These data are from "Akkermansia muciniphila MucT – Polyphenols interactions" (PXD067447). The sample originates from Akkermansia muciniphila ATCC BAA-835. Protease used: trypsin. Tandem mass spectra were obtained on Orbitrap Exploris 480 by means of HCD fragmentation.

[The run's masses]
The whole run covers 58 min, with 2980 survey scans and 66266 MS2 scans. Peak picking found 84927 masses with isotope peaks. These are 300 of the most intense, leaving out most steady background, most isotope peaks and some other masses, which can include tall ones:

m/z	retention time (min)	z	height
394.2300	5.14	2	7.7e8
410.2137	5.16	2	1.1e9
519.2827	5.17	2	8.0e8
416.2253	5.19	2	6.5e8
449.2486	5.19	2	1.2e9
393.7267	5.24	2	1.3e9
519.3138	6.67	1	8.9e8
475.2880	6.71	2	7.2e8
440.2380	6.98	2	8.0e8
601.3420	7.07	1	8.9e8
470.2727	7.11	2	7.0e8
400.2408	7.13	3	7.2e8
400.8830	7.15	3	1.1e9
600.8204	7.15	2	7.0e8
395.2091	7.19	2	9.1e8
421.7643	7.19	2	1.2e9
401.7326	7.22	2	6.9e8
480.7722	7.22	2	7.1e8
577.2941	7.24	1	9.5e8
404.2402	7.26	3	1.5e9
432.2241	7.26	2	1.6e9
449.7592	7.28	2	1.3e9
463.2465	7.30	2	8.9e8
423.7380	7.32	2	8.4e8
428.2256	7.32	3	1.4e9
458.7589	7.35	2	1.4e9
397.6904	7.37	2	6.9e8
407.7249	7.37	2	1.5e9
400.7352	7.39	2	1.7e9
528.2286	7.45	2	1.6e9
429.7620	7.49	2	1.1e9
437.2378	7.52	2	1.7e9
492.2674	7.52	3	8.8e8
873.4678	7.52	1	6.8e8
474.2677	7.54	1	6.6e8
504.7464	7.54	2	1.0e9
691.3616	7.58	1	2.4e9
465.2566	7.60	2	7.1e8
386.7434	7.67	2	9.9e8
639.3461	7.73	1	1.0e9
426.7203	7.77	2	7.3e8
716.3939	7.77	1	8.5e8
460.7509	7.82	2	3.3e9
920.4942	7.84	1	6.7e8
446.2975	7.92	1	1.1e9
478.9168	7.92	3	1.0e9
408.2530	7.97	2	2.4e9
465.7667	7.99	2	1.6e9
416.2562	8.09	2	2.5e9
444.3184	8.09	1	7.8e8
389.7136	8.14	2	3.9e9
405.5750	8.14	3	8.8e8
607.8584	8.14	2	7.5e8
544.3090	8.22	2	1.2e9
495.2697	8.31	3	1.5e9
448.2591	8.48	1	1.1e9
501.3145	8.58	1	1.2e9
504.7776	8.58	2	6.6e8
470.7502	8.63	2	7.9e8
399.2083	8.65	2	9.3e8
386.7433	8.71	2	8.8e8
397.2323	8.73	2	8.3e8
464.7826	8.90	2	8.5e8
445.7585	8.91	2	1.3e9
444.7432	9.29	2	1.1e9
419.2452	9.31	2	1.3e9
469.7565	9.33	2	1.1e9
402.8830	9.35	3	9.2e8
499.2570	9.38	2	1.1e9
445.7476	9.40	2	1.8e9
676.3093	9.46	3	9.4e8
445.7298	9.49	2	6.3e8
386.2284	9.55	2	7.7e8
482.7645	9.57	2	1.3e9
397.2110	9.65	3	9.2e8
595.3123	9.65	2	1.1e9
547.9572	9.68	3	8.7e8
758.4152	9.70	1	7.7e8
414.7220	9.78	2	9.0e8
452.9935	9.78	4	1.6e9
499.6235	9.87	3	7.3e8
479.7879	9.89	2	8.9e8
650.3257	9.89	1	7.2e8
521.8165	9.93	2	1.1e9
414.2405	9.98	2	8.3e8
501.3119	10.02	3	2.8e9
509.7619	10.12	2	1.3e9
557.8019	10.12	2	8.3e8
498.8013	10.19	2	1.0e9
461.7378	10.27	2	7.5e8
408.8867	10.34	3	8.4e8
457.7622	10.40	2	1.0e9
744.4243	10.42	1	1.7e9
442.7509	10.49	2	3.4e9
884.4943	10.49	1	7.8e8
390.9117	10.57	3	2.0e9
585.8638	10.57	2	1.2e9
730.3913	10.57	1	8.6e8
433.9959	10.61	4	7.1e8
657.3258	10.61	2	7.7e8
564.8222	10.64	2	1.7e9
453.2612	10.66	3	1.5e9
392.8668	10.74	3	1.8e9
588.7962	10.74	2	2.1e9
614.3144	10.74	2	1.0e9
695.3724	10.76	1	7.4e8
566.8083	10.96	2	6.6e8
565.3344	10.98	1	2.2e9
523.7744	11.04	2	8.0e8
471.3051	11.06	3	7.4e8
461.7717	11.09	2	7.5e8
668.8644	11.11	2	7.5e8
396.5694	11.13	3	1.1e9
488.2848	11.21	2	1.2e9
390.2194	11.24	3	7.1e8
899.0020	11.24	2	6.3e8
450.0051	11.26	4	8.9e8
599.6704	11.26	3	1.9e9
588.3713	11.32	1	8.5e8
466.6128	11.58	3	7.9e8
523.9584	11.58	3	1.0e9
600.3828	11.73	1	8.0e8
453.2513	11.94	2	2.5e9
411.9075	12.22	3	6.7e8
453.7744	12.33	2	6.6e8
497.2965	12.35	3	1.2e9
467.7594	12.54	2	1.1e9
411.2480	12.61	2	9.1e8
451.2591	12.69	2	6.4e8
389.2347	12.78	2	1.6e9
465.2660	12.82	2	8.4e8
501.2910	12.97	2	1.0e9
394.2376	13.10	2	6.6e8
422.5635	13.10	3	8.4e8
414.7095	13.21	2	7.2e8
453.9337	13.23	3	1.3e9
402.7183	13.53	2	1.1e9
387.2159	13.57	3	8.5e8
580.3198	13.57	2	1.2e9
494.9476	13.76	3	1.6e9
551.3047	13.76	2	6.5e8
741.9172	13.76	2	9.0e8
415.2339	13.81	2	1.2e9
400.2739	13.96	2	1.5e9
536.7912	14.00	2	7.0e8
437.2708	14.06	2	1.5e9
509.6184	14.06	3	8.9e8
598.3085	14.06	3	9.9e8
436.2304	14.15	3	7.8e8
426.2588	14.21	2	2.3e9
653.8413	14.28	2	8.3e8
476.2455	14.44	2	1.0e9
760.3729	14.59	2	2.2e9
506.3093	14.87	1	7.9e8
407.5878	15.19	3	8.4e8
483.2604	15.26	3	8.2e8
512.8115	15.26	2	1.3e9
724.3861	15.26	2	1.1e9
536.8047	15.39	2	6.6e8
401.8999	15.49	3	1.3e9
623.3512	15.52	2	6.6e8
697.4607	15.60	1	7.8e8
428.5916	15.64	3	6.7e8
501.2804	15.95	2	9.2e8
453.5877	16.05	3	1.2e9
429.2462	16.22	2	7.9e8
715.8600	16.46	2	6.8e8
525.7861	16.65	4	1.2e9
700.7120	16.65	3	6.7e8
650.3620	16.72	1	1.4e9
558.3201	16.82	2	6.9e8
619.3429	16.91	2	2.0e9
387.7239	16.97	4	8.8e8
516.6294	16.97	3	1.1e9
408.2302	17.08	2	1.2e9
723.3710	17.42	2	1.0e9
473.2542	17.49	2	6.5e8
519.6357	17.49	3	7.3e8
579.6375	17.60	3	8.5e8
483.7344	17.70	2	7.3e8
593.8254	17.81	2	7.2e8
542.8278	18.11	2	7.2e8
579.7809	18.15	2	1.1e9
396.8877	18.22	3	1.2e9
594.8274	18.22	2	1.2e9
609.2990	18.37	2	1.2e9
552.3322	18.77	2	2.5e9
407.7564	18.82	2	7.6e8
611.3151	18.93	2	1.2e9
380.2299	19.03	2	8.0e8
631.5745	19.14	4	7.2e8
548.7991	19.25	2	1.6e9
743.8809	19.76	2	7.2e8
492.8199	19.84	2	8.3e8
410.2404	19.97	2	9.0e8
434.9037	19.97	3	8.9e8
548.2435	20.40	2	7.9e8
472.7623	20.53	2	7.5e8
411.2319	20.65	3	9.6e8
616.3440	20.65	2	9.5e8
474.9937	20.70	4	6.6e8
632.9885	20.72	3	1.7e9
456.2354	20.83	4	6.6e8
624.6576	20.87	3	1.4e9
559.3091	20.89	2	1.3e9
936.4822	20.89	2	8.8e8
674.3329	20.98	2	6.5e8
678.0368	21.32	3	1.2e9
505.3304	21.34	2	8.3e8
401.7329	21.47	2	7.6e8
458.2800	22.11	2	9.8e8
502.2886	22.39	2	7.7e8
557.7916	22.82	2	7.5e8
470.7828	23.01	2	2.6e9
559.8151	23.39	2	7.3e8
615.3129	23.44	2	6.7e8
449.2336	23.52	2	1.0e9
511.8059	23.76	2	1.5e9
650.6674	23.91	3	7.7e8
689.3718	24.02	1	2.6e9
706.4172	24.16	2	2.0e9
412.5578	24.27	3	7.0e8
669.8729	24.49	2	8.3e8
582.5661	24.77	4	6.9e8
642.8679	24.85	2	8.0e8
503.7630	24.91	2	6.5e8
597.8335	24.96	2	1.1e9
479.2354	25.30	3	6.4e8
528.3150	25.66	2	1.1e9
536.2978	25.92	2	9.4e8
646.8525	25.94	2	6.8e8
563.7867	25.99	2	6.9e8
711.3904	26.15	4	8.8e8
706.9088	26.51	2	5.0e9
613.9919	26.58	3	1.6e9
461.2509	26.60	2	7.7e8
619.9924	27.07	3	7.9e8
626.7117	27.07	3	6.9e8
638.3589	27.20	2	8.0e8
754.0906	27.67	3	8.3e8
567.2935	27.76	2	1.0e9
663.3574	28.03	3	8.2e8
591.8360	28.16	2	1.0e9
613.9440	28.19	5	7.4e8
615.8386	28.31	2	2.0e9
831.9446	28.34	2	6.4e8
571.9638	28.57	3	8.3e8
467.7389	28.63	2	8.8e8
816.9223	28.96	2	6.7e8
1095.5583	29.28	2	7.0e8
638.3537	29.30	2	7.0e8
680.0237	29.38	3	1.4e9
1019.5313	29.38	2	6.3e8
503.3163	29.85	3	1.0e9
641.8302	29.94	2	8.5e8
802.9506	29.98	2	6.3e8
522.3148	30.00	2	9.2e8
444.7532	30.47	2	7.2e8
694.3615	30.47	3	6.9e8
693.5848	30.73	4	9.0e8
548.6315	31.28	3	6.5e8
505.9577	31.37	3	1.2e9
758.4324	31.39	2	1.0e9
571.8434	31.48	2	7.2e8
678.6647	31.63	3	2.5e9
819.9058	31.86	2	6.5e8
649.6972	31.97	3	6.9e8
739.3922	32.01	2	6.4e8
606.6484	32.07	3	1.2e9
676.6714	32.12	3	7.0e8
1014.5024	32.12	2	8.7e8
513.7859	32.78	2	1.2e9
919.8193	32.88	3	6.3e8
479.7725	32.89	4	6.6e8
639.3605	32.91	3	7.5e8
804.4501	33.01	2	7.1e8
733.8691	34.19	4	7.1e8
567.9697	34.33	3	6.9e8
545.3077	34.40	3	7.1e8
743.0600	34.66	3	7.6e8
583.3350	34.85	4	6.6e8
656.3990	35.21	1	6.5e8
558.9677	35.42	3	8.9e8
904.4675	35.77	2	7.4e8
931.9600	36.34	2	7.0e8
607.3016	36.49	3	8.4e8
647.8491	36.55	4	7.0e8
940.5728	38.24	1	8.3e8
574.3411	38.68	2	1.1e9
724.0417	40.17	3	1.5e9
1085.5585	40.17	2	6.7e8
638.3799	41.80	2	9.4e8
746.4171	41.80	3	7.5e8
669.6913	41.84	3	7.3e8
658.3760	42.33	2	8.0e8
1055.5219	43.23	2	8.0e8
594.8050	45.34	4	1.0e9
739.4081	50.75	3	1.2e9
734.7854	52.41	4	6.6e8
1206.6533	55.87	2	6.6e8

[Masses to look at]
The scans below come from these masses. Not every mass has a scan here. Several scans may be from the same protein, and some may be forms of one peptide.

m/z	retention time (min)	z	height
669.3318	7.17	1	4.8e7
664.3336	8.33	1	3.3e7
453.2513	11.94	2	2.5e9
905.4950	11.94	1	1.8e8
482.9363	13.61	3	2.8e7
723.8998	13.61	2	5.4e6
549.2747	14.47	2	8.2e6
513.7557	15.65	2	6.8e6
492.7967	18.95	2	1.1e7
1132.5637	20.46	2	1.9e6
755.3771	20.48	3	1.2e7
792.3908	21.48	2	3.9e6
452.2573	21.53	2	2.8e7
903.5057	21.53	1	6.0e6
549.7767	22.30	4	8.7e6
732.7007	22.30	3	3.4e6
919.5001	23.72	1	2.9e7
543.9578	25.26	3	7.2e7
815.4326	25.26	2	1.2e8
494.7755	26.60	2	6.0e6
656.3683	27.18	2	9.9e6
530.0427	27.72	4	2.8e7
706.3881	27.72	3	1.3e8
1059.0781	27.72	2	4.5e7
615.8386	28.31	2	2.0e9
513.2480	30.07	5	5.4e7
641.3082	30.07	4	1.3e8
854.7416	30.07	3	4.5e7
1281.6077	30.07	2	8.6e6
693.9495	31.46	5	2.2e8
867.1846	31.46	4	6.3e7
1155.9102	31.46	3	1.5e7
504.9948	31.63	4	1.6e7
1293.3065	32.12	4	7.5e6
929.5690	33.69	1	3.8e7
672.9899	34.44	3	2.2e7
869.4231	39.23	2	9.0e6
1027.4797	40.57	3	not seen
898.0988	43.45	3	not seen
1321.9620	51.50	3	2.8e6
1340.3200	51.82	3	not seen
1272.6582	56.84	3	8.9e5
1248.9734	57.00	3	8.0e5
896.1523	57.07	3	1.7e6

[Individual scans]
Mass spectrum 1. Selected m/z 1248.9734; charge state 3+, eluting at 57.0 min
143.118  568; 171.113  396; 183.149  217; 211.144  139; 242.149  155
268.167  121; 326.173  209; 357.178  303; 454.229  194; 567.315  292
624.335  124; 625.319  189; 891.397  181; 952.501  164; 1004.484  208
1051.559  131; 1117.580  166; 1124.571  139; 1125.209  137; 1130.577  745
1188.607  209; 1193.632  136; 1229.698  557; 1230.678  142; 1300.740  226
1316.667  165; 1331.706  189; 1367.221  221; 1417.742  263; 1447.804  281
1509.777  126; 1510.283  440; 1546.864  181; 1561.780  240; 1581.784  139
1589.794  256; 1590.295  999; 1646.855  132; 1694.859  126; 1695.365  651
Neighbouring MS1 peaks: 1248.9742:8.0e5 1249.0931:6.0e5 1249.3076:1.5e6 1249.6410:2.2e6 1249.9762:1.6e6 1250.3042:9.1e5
Peak annotations:
y7 891.397
y8 +I 1004.484
y9 +I 1117.580
y10 +A 1188.607
y11 +Q 1316.667
y27++ 1509.777
y29++ +GC 1589.794
y31++ +PI 1694.859
b2 +GI 171.113
b3 +A 242.149
b4 +D 357.178
b5 +P 454.229
b6 +I 567.315
b7 +G 624.335
a2 143.118
PIG internal 268.167
DPI internal 326.173
y27++ isotope 1510.283
Likeliest peptide: GIADPIGCGQTAYNNVARQLTTAIQAIIARMEQQE
How sure: 90%
Source protein: protein-tyrosine-phosphatase (Amuc_1697, B2UM71)

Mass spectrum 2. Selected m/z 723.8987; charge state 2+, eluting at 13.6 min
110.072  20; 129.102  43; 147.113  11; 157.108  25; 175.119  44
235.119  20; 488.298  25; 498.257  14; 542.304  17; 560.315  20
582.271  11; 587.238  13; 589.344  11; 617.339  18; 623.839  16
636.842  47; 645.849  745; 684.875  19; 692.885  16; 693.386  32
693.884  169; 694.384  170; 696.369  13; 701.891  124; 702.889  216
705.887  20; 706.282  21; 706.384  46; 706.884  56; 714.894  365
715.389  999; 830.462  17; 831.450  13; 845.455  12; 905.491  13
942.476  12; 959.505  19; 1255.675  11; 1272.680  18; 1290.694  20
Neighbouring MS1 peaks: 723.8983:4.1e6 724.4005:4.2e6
Peak annotations:
y1 +R 175.119
y6 560.315
y9 +GGR 830.462
y10 +E 959.505
b4 488.298
b5 +E 617.339
b13 1272.680
b13++ 636.842
y1-H2O 157.108
y6-H2O 542.304
y10-NH3 942.476
a5 589.344
p-H2O++ 714.894
p-NH3++ 715.389
Likeliest peptide: FAIREGGRTVGAGR
How sure: 90%
Source protein: Elongation factor Tu (tuf, B2UQY9)

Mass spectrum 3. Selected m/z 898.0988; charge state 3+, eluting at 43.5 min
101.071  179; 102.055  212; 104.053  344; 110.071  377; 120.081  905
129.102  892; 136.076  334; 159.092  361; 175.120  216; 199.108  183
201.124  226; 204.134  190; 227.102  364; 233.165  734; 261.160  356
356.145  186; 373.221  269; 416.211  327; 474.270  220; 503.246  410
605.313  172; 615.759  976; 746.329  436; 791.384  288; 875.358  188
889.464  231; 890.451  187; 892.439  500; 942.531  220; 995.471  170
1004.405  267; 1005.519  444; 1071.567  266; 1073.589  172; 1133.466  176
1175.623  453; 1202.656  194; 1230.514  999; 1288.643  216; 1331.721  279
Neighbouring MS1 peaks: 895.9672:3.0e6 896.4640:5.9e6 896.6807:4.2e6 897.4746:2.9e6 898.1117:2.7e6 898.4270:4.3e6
Peak annotations:
y2 +GK 204.134
y4 +PD 416.211
y5 +S 503.246
y8 +GAD 746.329
y9 +E 875.358
y10 +E 1004.405
y11 +E 1133.466
y12 +P 1230.514
y12++ 615.759
b2 +FI 261.160
b10 1202.656
b11 +E 1331.721
y1-H2O 129.102
b8-H2O 942.531
a2 233.165
PE-CO internal 199.108
PE internal 227.102
PEE internal 356.145
E immonium 102.055
M immonium 104.053
F immonium 120.081
Likeliest peptide: FIETIDKLLEEMPEEEGADSPDGK
How sure: 90%
Source protein: Uncharacterized protein (Amuc_0570, B2UPD0)

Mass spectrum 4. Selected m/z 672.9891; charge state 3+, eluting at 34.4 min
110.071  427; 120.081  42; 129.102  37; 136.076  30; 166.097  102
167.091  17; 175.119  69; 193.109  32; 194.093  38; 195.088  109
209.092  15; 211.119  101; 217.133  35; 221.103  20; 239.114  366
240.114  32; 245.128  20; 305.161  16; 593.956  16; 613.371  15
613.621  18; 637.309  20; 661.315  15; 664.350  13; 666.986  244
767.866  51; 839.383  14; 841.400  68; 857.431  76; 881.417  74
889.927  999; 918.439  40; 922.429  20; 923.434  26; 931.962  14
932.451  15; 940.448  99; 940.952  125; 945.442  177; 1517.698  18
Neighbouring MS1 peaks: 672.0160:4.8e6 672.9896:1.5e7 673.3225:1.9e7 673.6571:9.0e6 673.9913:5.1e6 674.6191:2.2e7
Peak annotations:
y1 +R 175.119
y6 857.431
y9++ +N(-17.03)YR 637.309
y11++ +FN 767.866
y12++ +F 841.400
y13++ +P 889.927
y14++ +T 940.448
b2 +HT 239.114
y2-NH3 305.161
y11-NH3 1517.698
y13-NH3++ 881.417
b2-H2O 221.103
b13-H2O++ 839.383
a2 211.119
p-H2O+++ 666.986
PF-CO internal 217.133
PF internal 245.128
H immonium 110.071
F immonium 120.081
Y immonium 136.076
y14++ isotope 940.952
Likeliest peptide: HTPFFNN(-17.03)YRPQFYFR
How sure: 65%
Other candidates: something unlisted (35%)
Source protein: Elongation factor Tu (tuf, B2UQY9), if the peptide is right

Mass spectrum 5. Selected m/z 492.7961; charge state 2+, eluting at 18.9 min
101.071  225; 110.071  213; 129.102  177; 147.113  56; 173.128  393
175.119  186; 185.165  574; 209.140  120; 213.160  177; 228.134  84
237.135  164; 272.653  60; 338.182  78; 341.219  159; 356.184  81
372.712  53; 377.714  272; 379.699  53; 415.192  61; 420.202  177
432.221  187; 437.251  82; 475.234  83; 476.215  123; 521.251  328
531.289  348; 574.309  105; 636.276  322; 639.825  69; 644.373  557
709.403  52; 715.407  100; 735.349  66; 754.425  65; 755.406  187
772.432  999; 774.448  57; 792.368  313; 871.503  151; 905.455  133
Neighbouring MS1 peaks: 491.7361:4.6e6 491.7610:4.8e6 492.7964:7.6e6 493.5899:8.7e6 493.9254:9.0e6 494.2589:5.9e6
Peak annotations:
y1 +R 175.119
y3 +QE 432.221
y4 +V 531.289
y5 +L 644.373
y6 +Q 772.432
y7 +V 871.503
b2 +IV 213.160
b3 +Q 341.219
y3-NH3 415.192
y6-H2O 754.425
y6-NH3 755.406
y6-H2O++ 377.714
a2 185.165
VQ internal 228.134
Q immonium 101.071
Likeliest peptide: IVQLVQER
How sure: 99%
Source protein: Putative pre-16S rRNA nuclease (Amuc_1191, B2URD1)
Probable second peptide in the scan: TVHVHLGVDTGMGR, charge 3, m/z 493.59; its peaks: b3 338.182, y4 420.202, b4 437.251, y5 521.251, b5 574.309, y6 636.276, y7 735.349, y8 792.368, y9 905.455

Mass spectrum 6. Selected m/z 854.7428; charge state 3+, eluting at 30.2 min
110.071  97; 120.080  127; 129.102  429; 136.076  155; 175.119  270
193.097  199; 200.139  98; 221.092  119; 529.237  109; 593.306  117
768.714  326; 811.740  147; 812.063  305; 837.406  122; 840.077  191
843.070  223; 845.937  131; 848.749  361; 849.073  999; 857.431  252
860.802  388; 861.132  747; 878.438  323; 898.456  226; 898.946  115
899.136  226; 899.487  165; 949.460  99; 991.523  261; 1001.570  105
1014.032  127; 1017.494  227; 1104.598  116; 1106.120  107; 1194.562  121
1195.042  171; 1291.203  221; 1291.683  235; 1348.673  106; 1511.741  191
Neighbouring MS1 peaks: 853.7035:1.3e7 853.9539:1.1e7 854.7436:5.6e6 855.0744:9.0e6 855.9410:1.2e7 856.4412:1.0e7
Peak annotations:
y1 +R 175.119
y6 857.431
y15++ 1017.494
y18+++ +GGR 768.714
b5 529.237
b19++ 1194.562
p-NH3+++ 849.073
H immonium 110.071
F immonium 120.080
Y immonium 136.076
Likeliest peptide: EEGGRHTPFFNNYRPQFYFR
How sure: 60%
Other candidates: something unlisted (40%)
Source protein: Elongation factor Tu (tuf, B2UQY9), if the peptide is right

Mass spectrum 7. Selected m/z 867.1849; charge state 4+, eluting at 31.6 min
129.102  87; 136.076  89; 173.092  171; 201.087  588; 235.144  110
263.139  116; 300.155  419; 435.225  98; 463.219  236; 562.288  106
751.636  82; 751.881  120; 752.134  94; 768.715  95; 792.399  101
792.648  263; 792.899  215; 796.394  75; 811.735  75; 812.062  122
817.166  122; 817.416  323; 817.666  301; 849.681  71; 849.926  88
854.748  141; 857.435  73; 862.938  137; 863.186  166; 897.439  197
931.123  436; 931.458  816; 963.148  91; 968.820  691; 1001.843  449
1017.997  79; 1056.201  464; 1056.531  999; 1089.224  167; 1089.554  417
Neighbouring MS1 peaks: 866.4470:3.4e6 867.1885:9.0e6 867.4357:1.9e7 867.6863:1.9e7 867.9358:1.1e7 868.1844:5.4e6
Peak annotations:
y6 857.435
y12++ 849.926
y18+++ 768.715
y19+++ +E 811.735
y20+++ +E 854.748
y21+++ +K 897.439
y22+++ +T 931.123
y23+++ +L 968.820
y24+++ +V 1001.843
y25+++ +Y 1056.201
y25++++ 792.399
y26+++ +V 1089.224
y26++++ 817.166
b2 +AE 201.087
b3 +V 300.155
b4 +Y 463.219
b5 +V 562.288
a2 173.092
a4 435.225
p-NH3++++ 862.938
VY-CO internal 235.144
VY internal 263.139
Y immonium 136.076
y25++++ isotope 792.648
y25++++ 2nd isotope 792.899
y19+++ isotope 812.062
y26++++ isotope 817.416
y26++++ 2nd isotope 817.666
p-NH3++++ isotope 863.186
y22+++ isotope 931.458
y25+++ isotope 1056.531
y26+++ isotope 1089.554
Likeliest peptide: AEVYVLTKEEGGRHTPFFNNYRPQFYFR
How sure: 90%
Source protein: Elongation factor Tu (tuf, B2UQY9)

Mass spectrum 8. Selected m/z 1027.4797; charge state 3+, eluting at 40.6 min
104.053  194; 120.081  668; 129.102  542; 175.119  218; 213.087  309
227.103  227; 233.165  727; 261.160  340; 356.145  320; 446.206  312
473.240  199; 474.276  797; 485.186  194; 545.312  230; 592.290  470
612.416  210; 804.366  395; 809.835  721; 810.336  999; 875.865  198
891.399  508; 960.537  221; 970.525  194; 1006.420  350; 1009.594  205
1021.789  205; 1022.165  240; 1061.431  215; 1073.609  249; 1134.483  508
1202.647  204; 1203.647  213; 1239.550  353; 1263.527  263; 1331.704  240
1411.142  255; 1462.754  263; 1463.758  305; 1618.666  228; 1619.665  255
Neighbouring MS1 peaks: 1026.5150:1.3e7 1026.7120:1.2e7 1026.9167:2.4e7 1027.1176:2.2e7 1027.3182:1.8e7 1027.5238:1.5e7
Compared with scan 3, this peptide measures about 388.14 Da heavier. Recurring here: that scan's b2, b10 and b11. Shifted by that mass: that scan's y2 to 592.290 (y5 here), y4 to 804.366 (y7 here), y5 to 891.399 (y8 here), y8 to 1134.483 (y11 here), y9 to 1263.527 (y12 here).
Peak annotations:
y1 +R 175.119
y5 592.290
y7 +PD 804.366
y8 +S 891.399
y8++ 446.206
y9 +D 1006.420
y11 +GA 1134.483
y12 +E 1263.527
y15 +PEE 1618.666
y15++ 809.835
b2 +FI 261.160
b8 960.537
b9 +L 1073.609
b10 +E 1202.647
b11 +E 1331.704
b12 +M 1462.754
b4-H2O 473.240
a2 233.165
p-NH3+++ 1021.789
PD internal 213.087
PE internal 227.103
PEE internal 356.145
PEEE internal 485.186
M immonium 104.053
F immonium 120.081
y15++ isotope 810.336
b10 isotope 1203.647
b12 isotope 1463.758
y15 isotope 1619.665
Likeliest peptide: FIETIDKLLEEMPEEEGADSPDGKCER
How sure: 99%
Source protein: Uncharacterized protein (Amuc_0570, B2UPD0)

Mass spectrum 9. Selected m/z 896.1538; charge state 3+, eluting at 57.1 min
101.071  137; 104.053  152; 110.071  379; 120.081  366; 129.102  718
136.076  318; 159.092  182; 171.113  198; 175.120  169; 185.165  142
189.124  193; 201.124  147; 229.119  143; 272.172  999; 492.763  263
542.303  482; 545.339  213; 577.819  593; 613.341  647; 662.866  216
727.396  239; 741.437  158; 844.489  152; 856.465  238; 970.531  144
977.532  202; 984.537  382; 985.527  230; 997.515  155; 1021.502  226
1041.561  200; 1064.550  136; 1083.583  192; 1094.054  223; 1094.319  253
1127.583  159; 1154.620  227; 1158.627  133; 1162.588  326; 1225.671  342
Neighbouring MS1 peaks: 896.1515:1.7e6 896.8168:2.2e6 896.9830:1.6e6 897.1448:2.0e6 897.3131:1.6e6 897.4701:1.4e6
Peak annotations:
y2 +LG 189.124
b6 741.437
b7 +D 856.465
b8 +Q 984.537
b8++ 492.763
b9 +V 1083.583
b9++ 542.303
b10 +A 1154.620
b10++ 577.819
b11 +A 1225.671
b11++ 613.341
b12++ +V 662.866
b13++ +E 727.396
y2-H2O 171.113
ID-CO internal 201.124
ID internal 229.119
Q immonium 101.071
F immonium 120.081
W immonium 159.092
Likeliest peptide: NFRPIIDQVAAVEILNTWLDSTLG as its M+1 isotope
How sure: 80%
Other candidates: NFRPIIDQVAAVEILN(+0.98)TWLDSTLG (10%)
The 1 Da shift has two readings: isotope or deamidation.
Source protein: Putative pre-16S rRNA nuclease (Amuc_1191, B2URD1)

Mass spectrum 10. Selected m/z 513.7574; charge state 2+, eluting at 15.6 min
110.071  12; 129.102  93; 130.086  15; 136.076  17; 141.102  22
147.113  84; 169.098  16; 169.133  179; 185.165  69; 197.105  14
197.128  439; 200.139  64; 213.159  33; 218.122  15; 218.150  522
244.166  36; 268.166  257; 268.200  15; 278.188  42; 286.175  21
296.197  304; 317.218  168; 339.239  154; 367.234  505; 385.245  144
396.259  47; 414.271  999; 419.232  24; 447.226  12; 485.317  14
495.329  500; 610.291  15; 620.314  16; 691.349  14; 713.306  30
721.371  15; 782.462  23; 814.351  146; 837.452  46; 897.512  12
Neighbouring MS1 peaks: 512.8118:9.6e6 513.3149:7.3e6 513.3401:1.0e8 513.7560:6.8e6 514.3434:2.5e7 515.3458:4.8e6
Peak annotations:
y4 447.226
y5 +Y 610.291
y6 +C 713.306
y7 +T 814.351
b2 +LV 213.159
b3-H2O 296.197
a2 185.165
Y immonium 136.076
Likeliest peptide: LVTCYTGNR
How sure: 90%
Source protein: protein-tyrosine-phosphatase (Amuc_1697, B2UM71)

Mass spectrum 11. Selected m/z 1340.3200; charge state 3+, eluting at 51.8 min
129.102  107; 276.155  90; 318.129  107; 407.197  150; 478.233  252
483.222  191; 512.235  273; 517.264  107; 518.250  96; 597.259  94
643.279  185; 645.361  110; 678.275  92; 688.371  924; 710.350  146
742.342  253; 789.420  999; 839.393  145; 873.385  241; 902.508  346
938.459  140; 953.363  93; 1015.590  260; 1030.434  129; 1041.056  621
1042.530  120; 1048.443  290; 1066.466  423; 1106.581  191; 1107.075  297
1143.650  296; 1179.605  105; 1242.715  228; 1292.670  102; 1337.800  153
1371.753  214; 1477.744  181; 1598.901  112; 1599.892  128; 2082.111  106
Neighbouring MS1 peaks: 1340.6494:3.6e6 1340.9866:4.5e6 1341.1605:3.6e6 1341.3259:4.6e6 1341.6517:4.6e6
Peak annotations:
y2 +EK 276.155
y3 +M 407.197
y4 +A 478.233
y6 +PI 688.371
y7 +T 789.420
y8 +I 902.508
y9 +L 1015.590
y10 +Q 1143.650
y11 +V 1242.715
y12 +E 1371.753
y14 +NL 1598.901
y19++ 1041.056
y20++ +M 1106.581
b3 +TTD 318.129
b5 +VT 518.250
b7 +GC 678.275
b9 +C(+71.04)T 953.363
b10 +L 1066.466
y1-H2O 129.102
b10-H2O 1048.443
PGDNV internal 483.222
PEGVE internal 512.235
PEGVEM internal 643.279
y20++ isotope 1107.075
y14 isotope 1599.892
Likeliest peptide: TTDVTGCC(+71.04)TLPEGVEMVMPGDNVNLEVQLITPIAMEK
How sure: 75%
Other candidates: something unlisted (25%)
Source protein: Elongation factor Tu (tuf, B2UQY9), if the peptide is right

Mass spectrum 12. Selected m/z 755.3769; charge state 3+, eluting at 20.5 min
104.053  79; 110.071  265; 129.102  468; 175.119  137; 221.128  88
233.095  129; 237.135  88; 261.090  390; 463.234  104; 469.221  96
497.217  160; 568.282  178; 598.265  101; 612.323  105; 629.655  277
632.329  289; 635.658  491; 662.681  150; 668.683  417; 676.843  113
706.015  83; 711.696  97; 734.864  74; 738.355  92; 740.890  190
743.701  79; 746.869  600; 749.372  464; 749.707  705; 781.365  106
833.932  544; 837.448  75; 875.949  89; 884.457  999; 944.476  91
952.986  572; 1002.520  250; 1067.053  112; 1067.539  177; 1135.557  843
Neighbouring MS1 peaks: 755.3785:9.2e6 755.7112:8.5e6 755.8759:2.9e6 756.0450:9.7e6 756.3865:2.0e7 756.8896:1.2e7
Peak annotations:
y1 +R 175.119
y7 837.448
y9 +TE 1067.539
y10++ +R 612.323
y11++ +E 676.843
y12++ +K 740.890
y13++ +W 833.932
y14++ +T 884.457
y15++ +H 952.986
y15+++ 635.658
y16++ +V 1002.520
y16+++ 668.683
y17+++ +E 711.696
b2 +ME 261.090
b4 +VH 497.217
b5 +T 598.265
y14-NH3++ 875.949
y15-NH3++ 944.476
a2 233.095
a4 469.221
p-H2O+++ 749.372
p-NH3+++ 749.707
VH internal 237.135
M immonium 104.053
H immonium 110.071
Likeliest peptide: MEVHTWKERTEEGTLVYR
How sure: 99%
Source protein: Uncharacterized protein (Amuc_0570, B2UPD0)

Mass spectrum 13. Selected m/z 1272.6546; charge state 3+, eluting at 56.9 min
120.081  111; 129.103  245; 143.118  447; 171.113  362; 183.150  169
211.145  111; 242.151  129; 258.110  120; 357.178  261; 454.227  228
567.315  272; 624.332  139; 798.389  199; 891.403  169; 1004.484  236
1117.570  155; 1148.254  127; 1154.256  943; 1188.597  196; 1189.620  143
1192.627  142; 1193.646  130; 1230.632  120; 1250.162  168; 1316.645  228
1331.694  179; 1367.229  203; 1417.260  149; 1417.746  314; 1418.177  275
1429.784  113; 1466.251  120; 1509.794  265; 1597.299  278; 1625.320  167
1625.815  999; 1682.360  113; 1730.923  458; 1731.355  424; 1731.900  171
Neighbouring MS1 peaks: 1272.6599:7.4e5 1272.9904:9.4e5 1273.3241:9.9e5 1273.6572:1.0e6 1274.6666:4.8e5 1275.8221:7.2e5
Peak annotations:
y7 891.403
y8 +I 1004.484
y9 +I 1117.570
y10 +A 1188.597
y11 +Q 1316.645
y21++ 1192.627
y25++ 1417.260
y27++ +GQ 1509.794
y29++ +GC(+71.04) 1625.320
b2 +GI 171.113
b3 +A 242.151
b4 +D 357.178
b5 +P 454.227
b6 +I 567.315
b7 +G 624.332
b8 +C(+71.04) 798.389
y2-H2O 258.110
a2 143.118
Likeliest peptide: GIADPIGC(+71.04)GQTAYNNVARQLTTAIQAIIARMEQQE
How sure: 40%
Other candidates: something unlisted (60%)
Source protein: protein-tyrosine-phosphatase (Amuc_1697, B2UM71), if the peptide is right

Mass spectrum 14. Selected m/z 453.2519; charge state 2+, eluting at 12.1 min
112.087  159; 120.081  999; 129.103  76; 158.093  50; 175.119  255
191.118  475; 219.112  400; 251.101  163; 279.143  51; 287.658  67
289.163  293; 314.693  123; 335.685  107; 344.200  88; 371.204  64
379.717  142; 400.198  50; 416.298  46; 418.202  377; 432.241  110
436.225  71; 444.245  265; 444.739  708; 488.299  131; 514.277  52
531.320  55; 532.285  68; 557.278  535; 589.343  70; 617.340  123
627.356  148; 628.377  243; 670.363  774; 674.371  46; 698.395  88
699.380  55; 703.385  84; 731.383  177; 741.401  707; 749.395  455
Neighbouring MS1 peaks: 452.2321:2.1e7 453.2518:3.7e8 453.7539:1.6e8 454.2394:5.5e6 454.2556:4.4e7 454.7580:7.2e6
Relative to scan 2, this peptide measures about 541.29 Da lighter. Shared peaks include scan 2's b4, b5 and y1. Moved by the same mass: scan 2's b13 to 731.383 (b7 here), y9 to 289.163 (y3 here), y10 to 418.202 (y4 here).
Peak annotations:
y1 +R 175.119
y3 +GG 289.163
y4 +E 418.202
y5++ +R 287.658
y6++ +I 344.200
y7++ +A 379.717
b2 +FA 219.112
b4 +IR 488.299
b5 +E 617.340
b6 +G 674.371
b7 +G 731.383
y1-NH3 158.093
y4-H2O 400.198
y5-NH3 557.278
y5-NH3++ 279.143
y6-NH3 670.363
y6-NH3++ 335.685
y7-NH3 741.401
y7-NH3++ 371.204
a2 191.118
a5 589.343
a7 703.385
p-H2O++ 444.245
p-NH3++ 444.739
R-NH3 immonium 112.087
F immonium 120.081
Likeliest peptide: FAIREGGR
How sure: 99%
Source protein: Elongation factor Tu (tuf, B2UQY9)

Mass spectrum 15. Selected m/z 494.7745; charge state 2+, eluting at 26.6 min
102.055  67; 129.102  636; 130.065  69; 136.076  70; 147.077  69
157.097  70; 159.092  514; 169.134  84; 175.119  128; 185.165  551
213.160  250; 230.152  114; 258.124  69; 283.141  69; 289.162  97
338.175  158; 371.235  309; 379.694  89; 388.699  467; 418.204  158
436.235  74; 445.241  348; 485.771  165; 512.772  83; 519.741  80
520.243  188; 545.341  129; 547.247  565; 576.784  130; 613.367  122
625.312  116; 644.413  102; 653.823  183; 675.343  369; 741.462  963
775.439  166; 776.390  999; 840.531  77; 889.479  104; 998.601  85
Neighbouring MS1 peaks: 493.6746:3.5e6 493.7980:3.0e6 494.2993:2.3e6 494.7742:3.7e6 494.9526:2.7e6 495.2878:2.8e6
Peak annotations:
y1 +R 175.119
y3 +GG 289.162
y4 +E 418.204
y5 +E 547.247
y6 +K 675.343
y6++ 338.175
y7 +T 776.390
y7++ 388.699
y8 +L 889.479
y8++ 445.241
b2 +VL 213.160
y7-H2O++ 379.694
y8-H2O++ 436.235
a2 185.165
p-H2O++ 485.771
TK internal 230.152
E immonium 102.055
Likeliest peptide: VLTKEEGGR
How sure: 99%
Source protein: Elongation factor Tu (tuf, B2UQY9)

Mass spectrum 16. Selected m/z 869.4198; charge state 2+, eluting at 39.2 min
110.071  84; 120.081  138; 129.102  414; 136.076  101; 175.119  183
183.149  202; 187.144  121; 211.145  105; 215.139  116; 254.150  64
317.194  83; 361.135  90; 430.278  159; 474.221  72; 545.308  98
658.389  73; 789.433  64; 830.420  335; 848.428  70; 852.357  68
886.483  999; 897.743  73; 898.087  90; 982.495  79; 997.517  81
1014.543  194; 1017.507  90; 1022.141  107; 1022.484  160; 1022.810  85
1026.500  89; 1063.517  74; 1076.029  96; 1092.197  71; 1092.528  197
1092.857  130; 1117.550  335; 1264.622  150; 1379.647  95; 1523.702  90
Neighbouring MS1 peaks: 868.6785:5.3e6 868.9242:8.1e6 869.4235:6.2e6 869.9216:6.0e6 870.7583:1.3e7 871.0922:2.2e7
Peak annotations:
y1 +R 175.119
y3 +AA 317.194
y4 +I 430.278
y5 +D 545.308
y6 +L 658.389
y7 +M 789.433
y8 +P 886.483
y9 +Q 1014.543
y10 +C 1117.550
y11 +F 1264.622
y12 +D 1379.647
y14 +GS 1523.702
b2 +LT 215.139
b5 +GSD 474.221
b8 +FCQ 852.357
y9-NH3 997.517
b3-H2O 254.150
a2 187.144
TGSD internal 361.135
F immonium 120.081
Likeliest peptide: LTGSDFCQPMLDIAAR
How sure: 99%
Source protein: Demethylmenaquinone methyltransferase (menG, B2ULA5)

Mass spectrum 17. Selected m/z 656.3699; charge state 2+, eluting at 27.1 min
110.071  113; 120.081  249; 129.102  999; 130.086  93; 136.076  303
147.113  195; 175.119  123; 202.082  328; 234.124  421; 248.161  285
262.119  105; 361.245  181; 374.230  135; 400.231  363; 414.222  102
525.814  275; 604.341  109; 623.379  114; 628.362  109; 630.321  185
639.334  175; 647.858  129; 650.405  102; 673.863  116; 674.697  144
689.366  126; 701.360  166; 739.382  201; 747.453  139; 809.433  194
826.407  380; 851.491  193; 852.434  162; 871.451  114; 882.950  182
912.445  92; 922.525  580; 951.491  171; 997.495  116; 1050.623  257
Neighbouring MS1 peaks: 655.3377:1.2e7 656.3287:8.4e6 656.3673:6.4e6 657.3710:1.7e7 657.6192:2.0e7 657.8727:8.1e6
Peak annotations:
y1 +K 147.113
y2 +T 248.161
y3 +L 361.245
y5 +YV 623.379
y7 +EV 851.491
y8 +A 922.525
y9 +K 1050.623
y9++ 525.814
b2 +NF 262.119
b6 689.366
b7 +Y 852.434
b8 +V 951.491
y1-H2O 129.102
y1-NH3 130.086
a2 234.124
p-NH3++ 647.858
F immonium 120.081
Y immonium 136.076
Likeliest peptide: NFKAEVYVLTK
How sure: 99%
Source protein: Elongation factor Tu (tuf, B2UQY9)

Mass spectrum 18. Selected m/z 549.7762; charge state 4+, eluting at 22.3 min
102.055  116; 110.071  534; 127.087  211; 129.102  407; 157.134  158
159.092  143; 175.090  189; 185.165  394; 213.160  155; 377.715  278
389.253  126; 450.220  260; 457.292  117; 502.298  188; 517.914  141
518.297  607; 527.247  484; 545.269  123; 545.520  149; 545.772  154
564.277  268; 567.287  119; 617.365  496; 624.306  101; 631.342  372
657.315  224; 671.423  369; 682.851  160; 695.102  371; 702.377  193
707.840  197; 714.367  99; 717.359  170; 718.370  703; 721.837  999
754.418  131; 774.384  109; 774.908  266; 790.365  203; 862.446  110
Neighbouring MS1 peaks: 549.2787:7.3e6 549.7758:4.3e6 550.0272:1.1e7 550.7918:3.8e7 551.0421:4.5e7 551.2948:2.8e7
Peak annotations:
y3 +LTR 389.253
y4 +E 518.297
y5 +V 617.365
y6 +H 754.418
y6++ 377.715
b8++ 450.220
b10++ +VE 564.277
b11++ +W 657.315
b12++ +E 721.837
b13++ +H 790.365
b13+++ 527.247
a2 129.102
p-H2O++++ 545.269
p-NH3++++ 545.520
E immonium 102.055
H immonium 110.071
W immonium 159.092
p-NH3++++ isotope 545.772
Likeliest peptide: VGRAERDDVEWEHVELTR
How sure: 90%
Source protein: Uncharacterized protein (Amuc_0570, B2UPD0)

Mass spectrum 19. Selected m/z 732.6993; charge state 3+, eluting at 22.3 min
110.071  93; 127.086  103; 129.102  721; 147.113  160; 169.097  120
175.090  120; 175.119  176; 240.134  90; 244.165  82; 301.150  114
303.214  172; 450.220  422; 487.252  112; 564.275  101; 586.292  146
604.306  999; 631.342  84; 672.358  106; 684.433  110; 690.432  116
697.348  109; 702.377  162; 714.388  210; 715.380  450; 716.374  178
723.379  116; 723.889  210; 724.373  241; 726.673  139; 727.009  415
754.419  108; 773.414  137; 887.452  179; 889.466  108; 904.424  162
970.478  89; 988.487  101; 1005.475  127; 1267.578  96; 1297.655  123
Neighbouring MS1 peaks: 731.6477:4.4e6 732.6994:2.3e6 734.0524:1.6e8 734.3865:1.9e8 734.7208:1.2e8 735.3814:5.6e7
The same neutral mass as scan 18, at another charge and at about the same time. Recurring here: scan 18's b8++, b10++ and y6.
Peak annotations:
y1 +R 175.119
y6 754.419
y10 1297.655
b8++ 450.220
b10++ +VE 564.275
b15++ 904.424
a2 129.102
H immonium 110.071
Likeliest peptide: VGRAERDDVEWEHVELTR
How sure: 90%
Source protein: Uncharacterized protein (Amuc_0570, B2UPD0)

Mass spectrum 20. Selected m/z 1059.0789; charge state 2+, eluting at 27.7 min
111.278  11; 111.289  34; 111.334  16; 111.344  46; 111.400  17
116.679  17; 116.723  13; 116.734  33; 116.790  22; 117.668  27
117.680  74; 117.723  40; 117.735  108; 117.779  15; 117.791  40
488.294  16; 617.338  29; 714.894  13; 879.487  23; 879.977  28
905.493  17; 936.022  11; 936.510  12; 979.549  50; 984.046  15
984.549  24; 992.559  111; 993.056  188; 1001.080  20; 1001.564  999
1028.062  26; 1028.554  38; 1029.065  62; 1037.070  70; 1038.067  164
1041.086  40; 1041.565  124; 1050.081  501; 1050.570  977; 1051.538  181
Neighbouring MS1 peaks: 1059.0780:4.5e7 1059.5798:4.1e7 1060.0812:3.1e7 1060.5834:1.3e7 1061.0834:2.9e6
Peak annotations:
b4 488.294
b5 +E 617.338
b14++ 714.894
b17++ +ISE 879.487
b18++ +I 936.022
b19++ +L 992.559
b19-NH3++ 984.046
p-H2O++ 1050.081
p-NH3++ 1050.570
b19-NH3++ isotope 984.549
b19++ isotope 993.056
Likeliest peptide: FAIREGGRTVGAGRISEILD
How sure: 90%
Source protein: Elongation factor Tu (tuf, B2UQY9)

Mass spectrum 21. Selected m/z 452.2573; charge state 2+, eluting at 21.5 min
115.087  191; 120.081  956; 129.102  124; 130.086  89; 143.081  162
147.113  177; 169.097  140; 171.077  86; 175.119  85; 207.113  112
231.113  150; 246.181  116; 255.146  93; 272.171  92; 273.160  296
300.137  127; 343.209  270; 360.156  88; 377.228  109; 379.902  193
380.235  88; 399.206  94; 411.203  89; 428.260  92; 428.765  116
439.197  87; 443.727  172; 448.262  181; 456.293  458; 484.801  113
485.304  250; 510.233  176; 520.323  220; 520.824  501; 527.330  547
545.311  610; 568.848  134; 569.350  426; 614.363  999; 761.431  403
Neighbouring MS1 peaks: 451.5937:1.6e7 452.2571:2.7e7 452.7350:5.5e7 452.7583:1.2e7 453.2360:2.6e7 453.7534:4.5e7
Peak annotations:
y1 +R 175.119
y2 +P 272.171
y3 +A 343.209
y4 +I 456.293
y5 +A 527.330
y6 +S 614.363
y7 +F 761.431
b2 +AA 143.081
y2-NH3 255.146
a2 115.087
AP internal 169.097
F immonium 120.081
Likeliest peptide: AAFSAIAPR
How sure: 99%
Source protein: Demethylmenaquinone methyltransferase (menG, B2ULA5)

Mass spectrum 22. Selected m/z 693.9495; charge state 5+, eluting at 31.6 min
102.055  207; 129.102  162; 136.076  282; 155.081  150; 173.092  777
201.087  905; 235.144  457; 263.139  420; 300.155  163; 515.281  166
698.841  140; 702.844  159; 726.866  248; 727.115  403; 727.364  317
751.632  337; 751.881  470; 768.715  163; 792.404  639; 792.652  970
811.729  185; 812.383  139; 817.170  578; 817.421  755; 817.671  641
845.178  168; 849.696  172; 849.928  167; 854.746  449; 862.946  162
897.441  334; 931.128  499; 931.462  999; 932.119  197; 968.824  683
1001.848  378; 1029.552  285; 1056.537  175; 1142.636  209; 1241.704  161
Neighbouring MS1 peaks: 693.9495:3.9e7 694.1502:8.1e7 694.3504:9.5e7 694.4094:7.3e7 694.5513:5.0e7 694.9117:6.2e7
Same neutral mass as scan 7, at another charge and at about the same time. Shared peaks include scan 7's y12++, y18+++, y19+++, y20+++, y21+++, y22+++, y23+++ and y24+++.
Peak annotations:
y10++ 702.844
y12++ +FF 849.928
y18+++ 768.715
y19+++ +E 811.729
y20+++ +E 854.746
y21+++ +K 897.441
y22+++ +T 931.128
y23+++ +L 968.824
y24+++ +V 1001.848
b2 +AE 201.087
b3 +V 300.155
a2 173.092
E immonium 102.055
Y immonium 136.076
y22+++ isotope 931.462
Likeliest peptide: AEVYVLTKEEGGRHTPFFNNYRPQFYFR
How sure: 90%
Source protein: Elongation factor Tu (tuf, B2UQY9)

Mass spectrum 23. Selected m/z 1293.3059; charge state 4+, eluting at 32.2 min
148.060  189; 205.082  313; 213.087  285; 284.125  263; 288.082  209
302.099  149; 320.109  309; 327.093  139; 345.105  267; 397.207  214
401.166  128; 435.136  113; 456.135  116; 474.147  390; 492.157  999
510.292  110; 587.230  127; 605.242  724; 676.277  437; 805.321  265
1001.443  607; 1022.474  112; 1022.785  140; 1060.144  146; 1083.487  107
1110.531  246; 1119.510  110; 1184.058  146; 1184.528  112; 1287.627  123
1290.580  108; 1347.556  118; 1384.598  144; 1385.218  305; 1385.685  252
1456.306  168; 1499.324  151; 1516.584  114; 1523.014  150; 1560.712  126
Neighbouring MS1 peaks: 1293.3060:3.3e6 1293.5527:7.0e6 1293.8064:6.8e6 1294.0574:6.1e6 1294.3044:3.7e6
Peak annotations: no assignments
Likeliest peptide: no peptide assigned

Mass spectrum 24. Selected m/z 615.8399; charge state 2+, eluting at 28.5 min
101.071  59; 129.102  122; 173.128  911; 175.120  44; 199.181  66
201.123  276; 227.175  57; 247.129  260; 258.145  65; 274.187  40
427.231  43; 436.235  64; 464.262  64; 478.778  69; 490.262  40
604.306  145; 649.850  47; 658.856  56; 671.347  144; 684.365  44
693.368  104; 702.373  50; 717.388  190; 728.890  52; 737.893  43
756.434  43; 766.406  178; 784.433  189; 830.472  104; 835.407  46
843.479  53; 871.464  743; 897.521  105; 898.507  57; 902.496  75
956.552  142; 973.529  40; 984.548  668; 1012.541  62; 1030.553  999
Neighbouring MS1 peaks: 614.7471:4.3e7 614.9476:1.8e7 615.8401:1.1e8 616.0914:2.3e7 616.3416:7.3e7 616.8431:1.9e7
Peak annotations:
y2 +LD 247.129
y8 902.496
y9 +A 973.529
y10 +G 1030.553
b2 +TV 201.123
b3 +G 258.145
b9 871.464
b9++ 436.235
b10 +I 984.548
y10-H2O 1012.541
b9-H2O++ 427.231
a2 173.128
a10 956.552
IL-CO internal 199.181
IL internal 227.175
Likeliest peptide: TVGAGRISEILD
How sure: 90%
Source protein: Elongation factor Tu (tuf, B2UQY9)
Probable second peptide in the scan: AAAHLPRVDAIGGSSAGVIINSEVR, charge 4, m/z 615.84; its peaks: y1 175.120, y2 274.187, b5 464.262, y4 490.262, y5 604.306, y6 717.388, y7 830.472

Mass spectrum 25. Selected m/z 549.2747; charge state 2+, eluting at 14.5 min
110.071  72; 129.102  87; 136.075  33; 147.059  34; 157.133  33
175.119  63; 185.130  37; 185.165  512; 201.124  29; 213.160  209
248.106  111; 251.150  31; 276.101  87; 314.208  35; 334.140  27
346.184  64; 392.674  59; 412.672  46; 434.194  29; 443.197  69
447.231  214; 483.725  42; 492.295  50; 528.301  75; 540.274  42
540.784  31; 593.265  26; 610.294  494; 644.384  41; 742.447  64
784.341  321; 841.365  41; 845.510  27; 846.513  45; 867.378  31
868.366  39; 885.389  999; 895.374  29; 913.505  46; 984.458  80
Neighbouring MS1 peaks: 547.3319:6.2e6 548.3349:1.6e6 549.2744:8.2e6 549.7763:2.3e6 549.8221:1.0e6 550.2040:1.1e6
Compared with scan 10, this peptide measures about 71.03 Da heavier. The peaks in common include scan 10's b2, y4 and y5. Moved by the same mass: that scan's y6 to 784.341, y7 to 885.389.
Peak annotations:
y1 +R 175.119
y3 +GN 346.184
y4 +T 447.231
y5 +Y 610.294
y6 +C(+71.04) 784.341
y6++ 392.674
y7 +T 885.389
y7++ 443.197
y8 +V 984.458
b2 +LV 213.160
b3 +T 314.208
y5-NH3 593.265
y7-H2O 867.378
y7-NH3 868.366
y7-H2O++ 434.194
y8-H2O++ 483.725
a2 185.165
p-H2O++ 540.274
VT internal 201.124
TC(+71.04)-CO internal 248.106
TC(+71.04) internal 276.101
Y immonium 136.075
Likeliest peptide: LVTC(+71.04)YTGNR
How sure: 90%
Source protein: protein-tyrosine-phosphatase (Amuc_1697, B2UM71)

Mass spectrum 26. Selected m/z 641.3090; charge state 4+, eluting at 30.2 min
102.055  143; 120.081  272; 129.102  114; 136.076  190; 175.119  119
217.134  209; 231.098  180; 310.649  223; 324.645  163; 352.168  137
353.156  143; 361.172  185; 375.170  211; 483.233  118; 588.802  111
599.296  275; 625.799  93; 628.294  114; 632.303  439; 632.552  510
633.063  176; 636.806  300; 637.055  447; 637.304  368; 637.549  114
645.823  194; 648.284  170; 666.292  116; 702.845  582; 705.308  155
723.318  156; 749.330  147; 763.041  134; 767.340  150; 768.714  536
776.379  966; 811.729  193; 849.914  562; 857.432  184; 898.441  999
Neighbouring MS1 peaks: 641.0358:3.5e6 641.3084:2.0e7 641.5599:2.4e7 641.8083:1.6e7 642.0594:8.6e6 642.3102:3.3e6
Compared with scan 7, this peptide measures about 903.50 Da lighter. Shared peaks include scan 7's y6, y12++, y18+++ and y19+++.
Peak annotations:
y1 +R 175.119
y6 857.432
y8++ +YR 588.802
y9++ +N 645.823
y10++ +N 702.845
y11++ +F 776.379
y12++ +F 849.914
y13++ +P 898.441
y13+++ 599.296
y18+++ 768.714
y19+++ +E 811.729
b6 666.292
b7 +T 767.340
y9-NH3++ 637.304
b6-H2O 648.284
b6-H2O++ 324.645
b7-H2O 749.330
b7-H2O++ 375.170
a1 102.055
a2 231.098
p-H2O++++ 636.806
p-NH3++++ 637.055
HTPF internal 483.233
F immonium 120.081
Y immonium 136.076
Likeliest peptide: EEGGRHTPFFNNYRPQFYFR
How sure: 99%
Source protein: Elongation factor Tu (tuf, B2UQY9)

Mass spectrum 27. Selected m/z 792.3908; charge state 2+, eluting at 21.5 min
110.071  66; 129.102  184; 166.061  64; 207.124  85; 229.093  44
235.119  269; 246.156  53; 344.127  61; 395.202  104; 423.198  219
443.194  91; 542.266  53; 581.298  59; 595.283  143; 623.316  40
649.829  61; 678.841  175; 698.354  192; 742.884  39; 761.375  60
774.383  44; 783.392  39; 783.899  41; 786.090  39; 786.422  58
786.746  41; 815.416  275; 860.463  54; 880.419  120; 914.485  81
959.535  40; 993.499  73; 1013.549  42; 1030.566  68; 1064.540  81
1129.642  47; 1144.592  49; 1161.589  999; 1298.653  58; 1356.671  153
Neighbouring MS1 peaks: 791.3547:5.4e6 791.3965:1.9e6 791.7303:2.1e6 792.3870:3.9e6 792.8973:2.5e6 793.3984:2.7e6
Peak annotations:
y2 +AR 246.156
y5 +YGE 595.283
y8 +GID 880.419
y9 +L 993.499
y10 +A 1064.540
y11 +P 1161.589
y11++ 581.298
y12 +H 1298.653
y12++ 649.829
y13++ +P 698.354
b4 423.198
a4 395.202
p-H2O++ 783.392
PH-CO internal 207.124
PH internal 235.119
H immonium 110.071
p-H2O++ isotope 783.899
Likeliest peptide: TSPHPALGIDYGEAR
How sure: 90%
Source protein: Putative pre-16S rRNA nuclease (Amuc_1191, B2URD1)

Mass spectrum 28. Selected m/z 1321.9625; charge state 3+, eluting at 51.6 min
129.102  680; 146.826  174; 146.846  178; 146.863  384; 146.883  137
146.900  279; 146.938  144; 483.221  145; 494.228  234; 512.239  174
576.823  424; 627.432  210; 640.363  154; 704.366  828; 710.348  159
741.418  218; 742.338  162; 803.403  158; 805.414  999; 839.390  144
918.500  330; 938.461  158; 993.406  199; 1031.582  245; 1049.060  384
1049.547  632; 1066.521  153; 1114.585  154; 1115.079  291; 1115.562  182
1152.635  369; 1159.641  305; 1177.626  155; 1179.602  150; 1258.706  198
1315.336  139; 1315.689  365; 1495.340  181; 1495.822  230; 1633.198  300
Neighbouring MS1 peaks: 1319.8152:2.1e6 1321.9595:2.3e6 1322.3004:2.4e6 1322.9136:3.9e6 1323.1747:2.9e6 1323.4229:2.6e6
Peak annotations:
y4 494.228
y6 +PI 704.366
y7 +T 805.414
y8 +I 918.500
y9 +L 1031.582
y10 +Q 1159.641
y11 +V 1258.706
y19++ 1049.060
y1-H2O 129.102
y6-CH4SO 640.363
y7-CH4SO 741.418
PGDNV internal 483.221
PEGVE internal 512.239
Likeliest peptide: TTDVTGCCTLPEGVEMVMPGDNVNLEVQLITPIAM(+15.99)EK
How sure: 90%
Source protein: Elongation factor Tu (tuf, B2UQY9)

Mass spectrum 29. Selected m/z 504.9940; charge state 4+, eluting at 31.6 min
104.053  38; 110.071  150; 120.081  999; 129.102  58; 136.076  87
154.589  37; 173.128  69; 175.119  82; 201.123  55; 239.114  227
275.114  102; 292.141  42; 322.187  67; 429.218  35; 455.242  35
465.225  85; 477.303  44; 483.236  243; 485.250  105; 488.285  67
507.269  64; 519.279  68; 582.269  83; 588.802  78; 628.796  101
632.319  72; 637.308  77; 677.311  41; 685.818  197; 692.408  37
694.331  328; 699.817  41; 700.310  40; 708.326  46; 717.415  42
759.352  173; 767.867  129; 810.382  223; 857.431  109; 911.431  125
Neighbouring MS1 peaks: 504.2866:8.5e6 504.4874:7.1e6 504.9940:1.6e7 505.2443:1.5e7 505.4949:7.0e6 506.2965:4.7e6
Peak annotations: no assignments
Likeliest peptide: unidentified

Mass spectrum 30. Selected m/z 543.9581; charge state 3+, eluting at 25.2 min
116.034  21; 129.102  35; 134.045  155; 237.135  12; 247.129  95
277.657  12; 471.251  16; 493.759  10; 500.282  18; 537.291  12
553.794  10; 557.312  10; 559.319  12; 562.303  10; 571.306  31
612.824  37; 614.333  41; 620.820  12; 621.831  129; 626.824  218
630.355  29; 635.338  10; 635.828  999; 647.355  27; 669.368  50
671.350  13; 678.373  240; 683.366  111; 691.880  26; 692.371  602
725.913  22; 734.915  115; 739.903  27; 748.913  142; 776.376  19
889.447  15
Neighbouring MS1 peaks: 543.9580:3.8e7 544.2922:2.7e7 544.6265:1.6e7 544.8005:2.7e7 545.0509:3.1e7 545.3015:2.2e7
Against scan 20, this peptide measures about 487.29 Da lighter. Moved by the same mass, divided by the ion's charge: that scan's b14++ to 471.251 (b10++ here), b17++ to 635.828 (b13++ here), b18++ to 692.371 (b14++ here), b19++ to 748.913 (b15++ here).
Peak annotations:
y1 +D 134.045
y2 +L 247.129
b10++ 471.251
b12++ +IS 571.306
b13++ +E 635.828
b14++ +I 692.371
b15++ +L 748.913
y1-H2O 116.034
b12-H2O++ 562.303
b13-H2O++ 626.824
b14-H2O++ 683.366
b15-H2O++ 739.903
Likeliest peptide: EGGRTVGAGRISEILD
How sure: 90%
Source protein: Elongation factor Tu (tuf, B2UQY9)

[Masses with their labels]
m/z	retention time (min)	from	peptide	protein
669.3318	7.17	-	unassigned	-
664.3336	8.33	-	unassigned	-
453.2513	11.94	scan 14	FAIREGGR	tuf
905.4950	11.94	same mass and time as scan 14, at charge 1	FAIREGGR	tuf
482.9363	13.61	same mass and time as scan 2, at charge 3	FAIREGGRTVGAGR	tuf
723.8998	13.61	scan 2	FAIREGGRTVGAGR	tuf
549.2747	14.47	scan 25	LVTC(+71.04)YTGNR	protein-tyrosine-phosphatase (B2UM71)
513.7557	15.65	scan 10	LVTCYTGNR	protein-tyrosine-phosphatase (B2UM71)
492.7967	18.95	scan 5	IVQLVQER	Putative pre-16S rRNA nuclease (B2URD1)
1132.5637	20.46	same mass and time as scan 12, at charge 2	MEVHTWKERTEEGTLVYR	Uncharacterized protein (B2UPD0)
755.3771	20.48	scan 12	MEVHTWKERTEEGTLVYR	Uncharacterized protein (B2UPD0)
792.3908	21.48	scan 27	TSPHPALGIDYGEAR	Putative pre-16S rRNA nuclease (B2URD1)
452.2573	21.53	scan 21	AAFSAIAPR	menG
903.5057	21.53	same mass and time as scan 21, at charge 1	AAFSAIAPR	menG
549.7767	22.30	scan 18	VGRAERDDVEWEHVELTR	Uncharacterized protein (B2UPD0)
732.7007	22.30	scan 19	VGRAERDDVEWEHVELTR	Uncharacterized protein (B2UPD0)
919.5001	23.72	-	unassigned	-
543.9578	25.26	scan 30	EGGRTVGAGRISEILD	tuf
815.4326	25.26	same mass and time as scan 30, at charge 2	EGGRTVGAGRISEILD	tuf
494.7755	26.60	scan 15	VLTKEEGGR	tuf
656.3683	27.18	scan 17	NFKAEVYVLTK	tuf
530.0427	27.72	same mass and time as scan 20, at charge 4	FAIREGGRTVGAGRISEILD	tuf
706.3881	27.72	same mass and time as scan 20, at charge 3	FAIREGGRTVGAGRISEILD	tuf
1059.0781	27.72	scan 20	FAIREGGRTVGAGRISEILD	tuf
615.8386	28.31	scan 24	TVGAGRISEILD	tuf
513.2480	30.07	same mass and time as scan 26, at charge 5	EEGGRHTPFFNNYRPQFYFR	tuf
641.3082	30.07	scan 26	EEGGRHTPFFNNYRPQFYFR	tuf
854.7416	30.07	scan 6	EEGGRHTPFFNNYRPQFYFR (uncertain)	tuf, if the peptide is right
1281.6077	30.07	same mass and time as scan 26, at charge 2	EEGGRHTPFFNNYRPQFYFR	tuf
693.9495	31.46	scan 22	AEVYVLTKEEGGRHTPFFNNYRPQFYFR	tuf
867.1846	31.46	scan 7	AEVYVLTKEEGGRHTPFFNNYRPQFYFR	tuf
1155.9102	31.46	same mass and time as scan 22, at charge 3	AEVYVLTKEEGGRHTPFFNNYRPQFYFR	tuf
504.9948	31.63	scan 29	unassigned	-
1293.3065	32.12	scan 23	unassigned	-
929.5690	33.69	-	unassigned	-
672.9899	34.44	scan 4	HTPFFNN(-17.03)YRPQFYFR (uncertain)	tuf, if the peptide is right
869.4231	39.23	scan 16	LTGSDFCQPMLDIAAR	menG
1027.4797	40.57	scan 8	FIETIDKLLEEMPEEEGADSPDGKCER	Uncharacterized protein (B2UPD0)
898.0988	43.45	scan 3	FIETIDKLLEEMPEEEGADSPDGK	Uncharacterized protein (B2UPD0)
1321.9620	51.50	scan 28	TTDVTGCCTLPEGVEMVMPGDNVNLEVQLITPIAM(+15.99)EK	tuf
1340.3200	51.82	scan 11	TTDVTGCC(+71.04)TLPEGVEMVMPGDNVNLEVQLITPIAMEK (uncertain)	tuf, if the peptide is right
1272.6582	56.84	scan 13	GIADPIGC(+71.04)GQTAYNNVARQLTTAIQAIIARMEQQE (only a guess)	protein-tyrosine-phosphatase (B2UM71), if the peptide is right
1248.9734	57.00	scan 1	GIADPIGCGQTAYNNVARQLTTAIQAIIARMEQQE	protein-tyrosine-phosphatase (B2UM71)
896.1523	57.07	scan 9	NFRPIIDQVAAVEILNTWLDSTLG as its M+1 isotope (uncertain)	Putative pre-16S rRNA nuclease (B2URD1)

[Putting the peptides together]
- Scans 1, 10 and 25: 2 peptides of protein-tyrosine-phosphatase (Amuc_1697, B2UM71). These scans cover residues 108-151 of its 151 residues. Scan 13 may belong here too.
- Scans 2, 7, 14, 15, 17, 20, 22, 24, 26, 28 and 30: 10 peptides of Elongation factor Tu (tuf, B2UQY9). These scans cover residues 304-371 and 375-394 of its 394 residues. Scans 4, 6 and 11 may belong here too.
- Scans 3, 8, 12, 18 and 19: 4 peptides of Uncharacterized protein (Amuc_0570, B2UPD0). These scans cover residues 1-18, 34-51 and 74-100 of its 100 residues.
- Scans 5, 9 and 27: 3 peptides of Putative pre-16S rRNA nuclease (Amuc_1191, B2URD1). These scans cover residues 2-16, 46-53 and 118-141 of its 141 residues.
- Scans 16 and 21: 2 peptides of Demethylmenaquinone methyltransferase (menG, B2ULA5). These scans cover residues 9-17 and 72-87 of its 223 residues.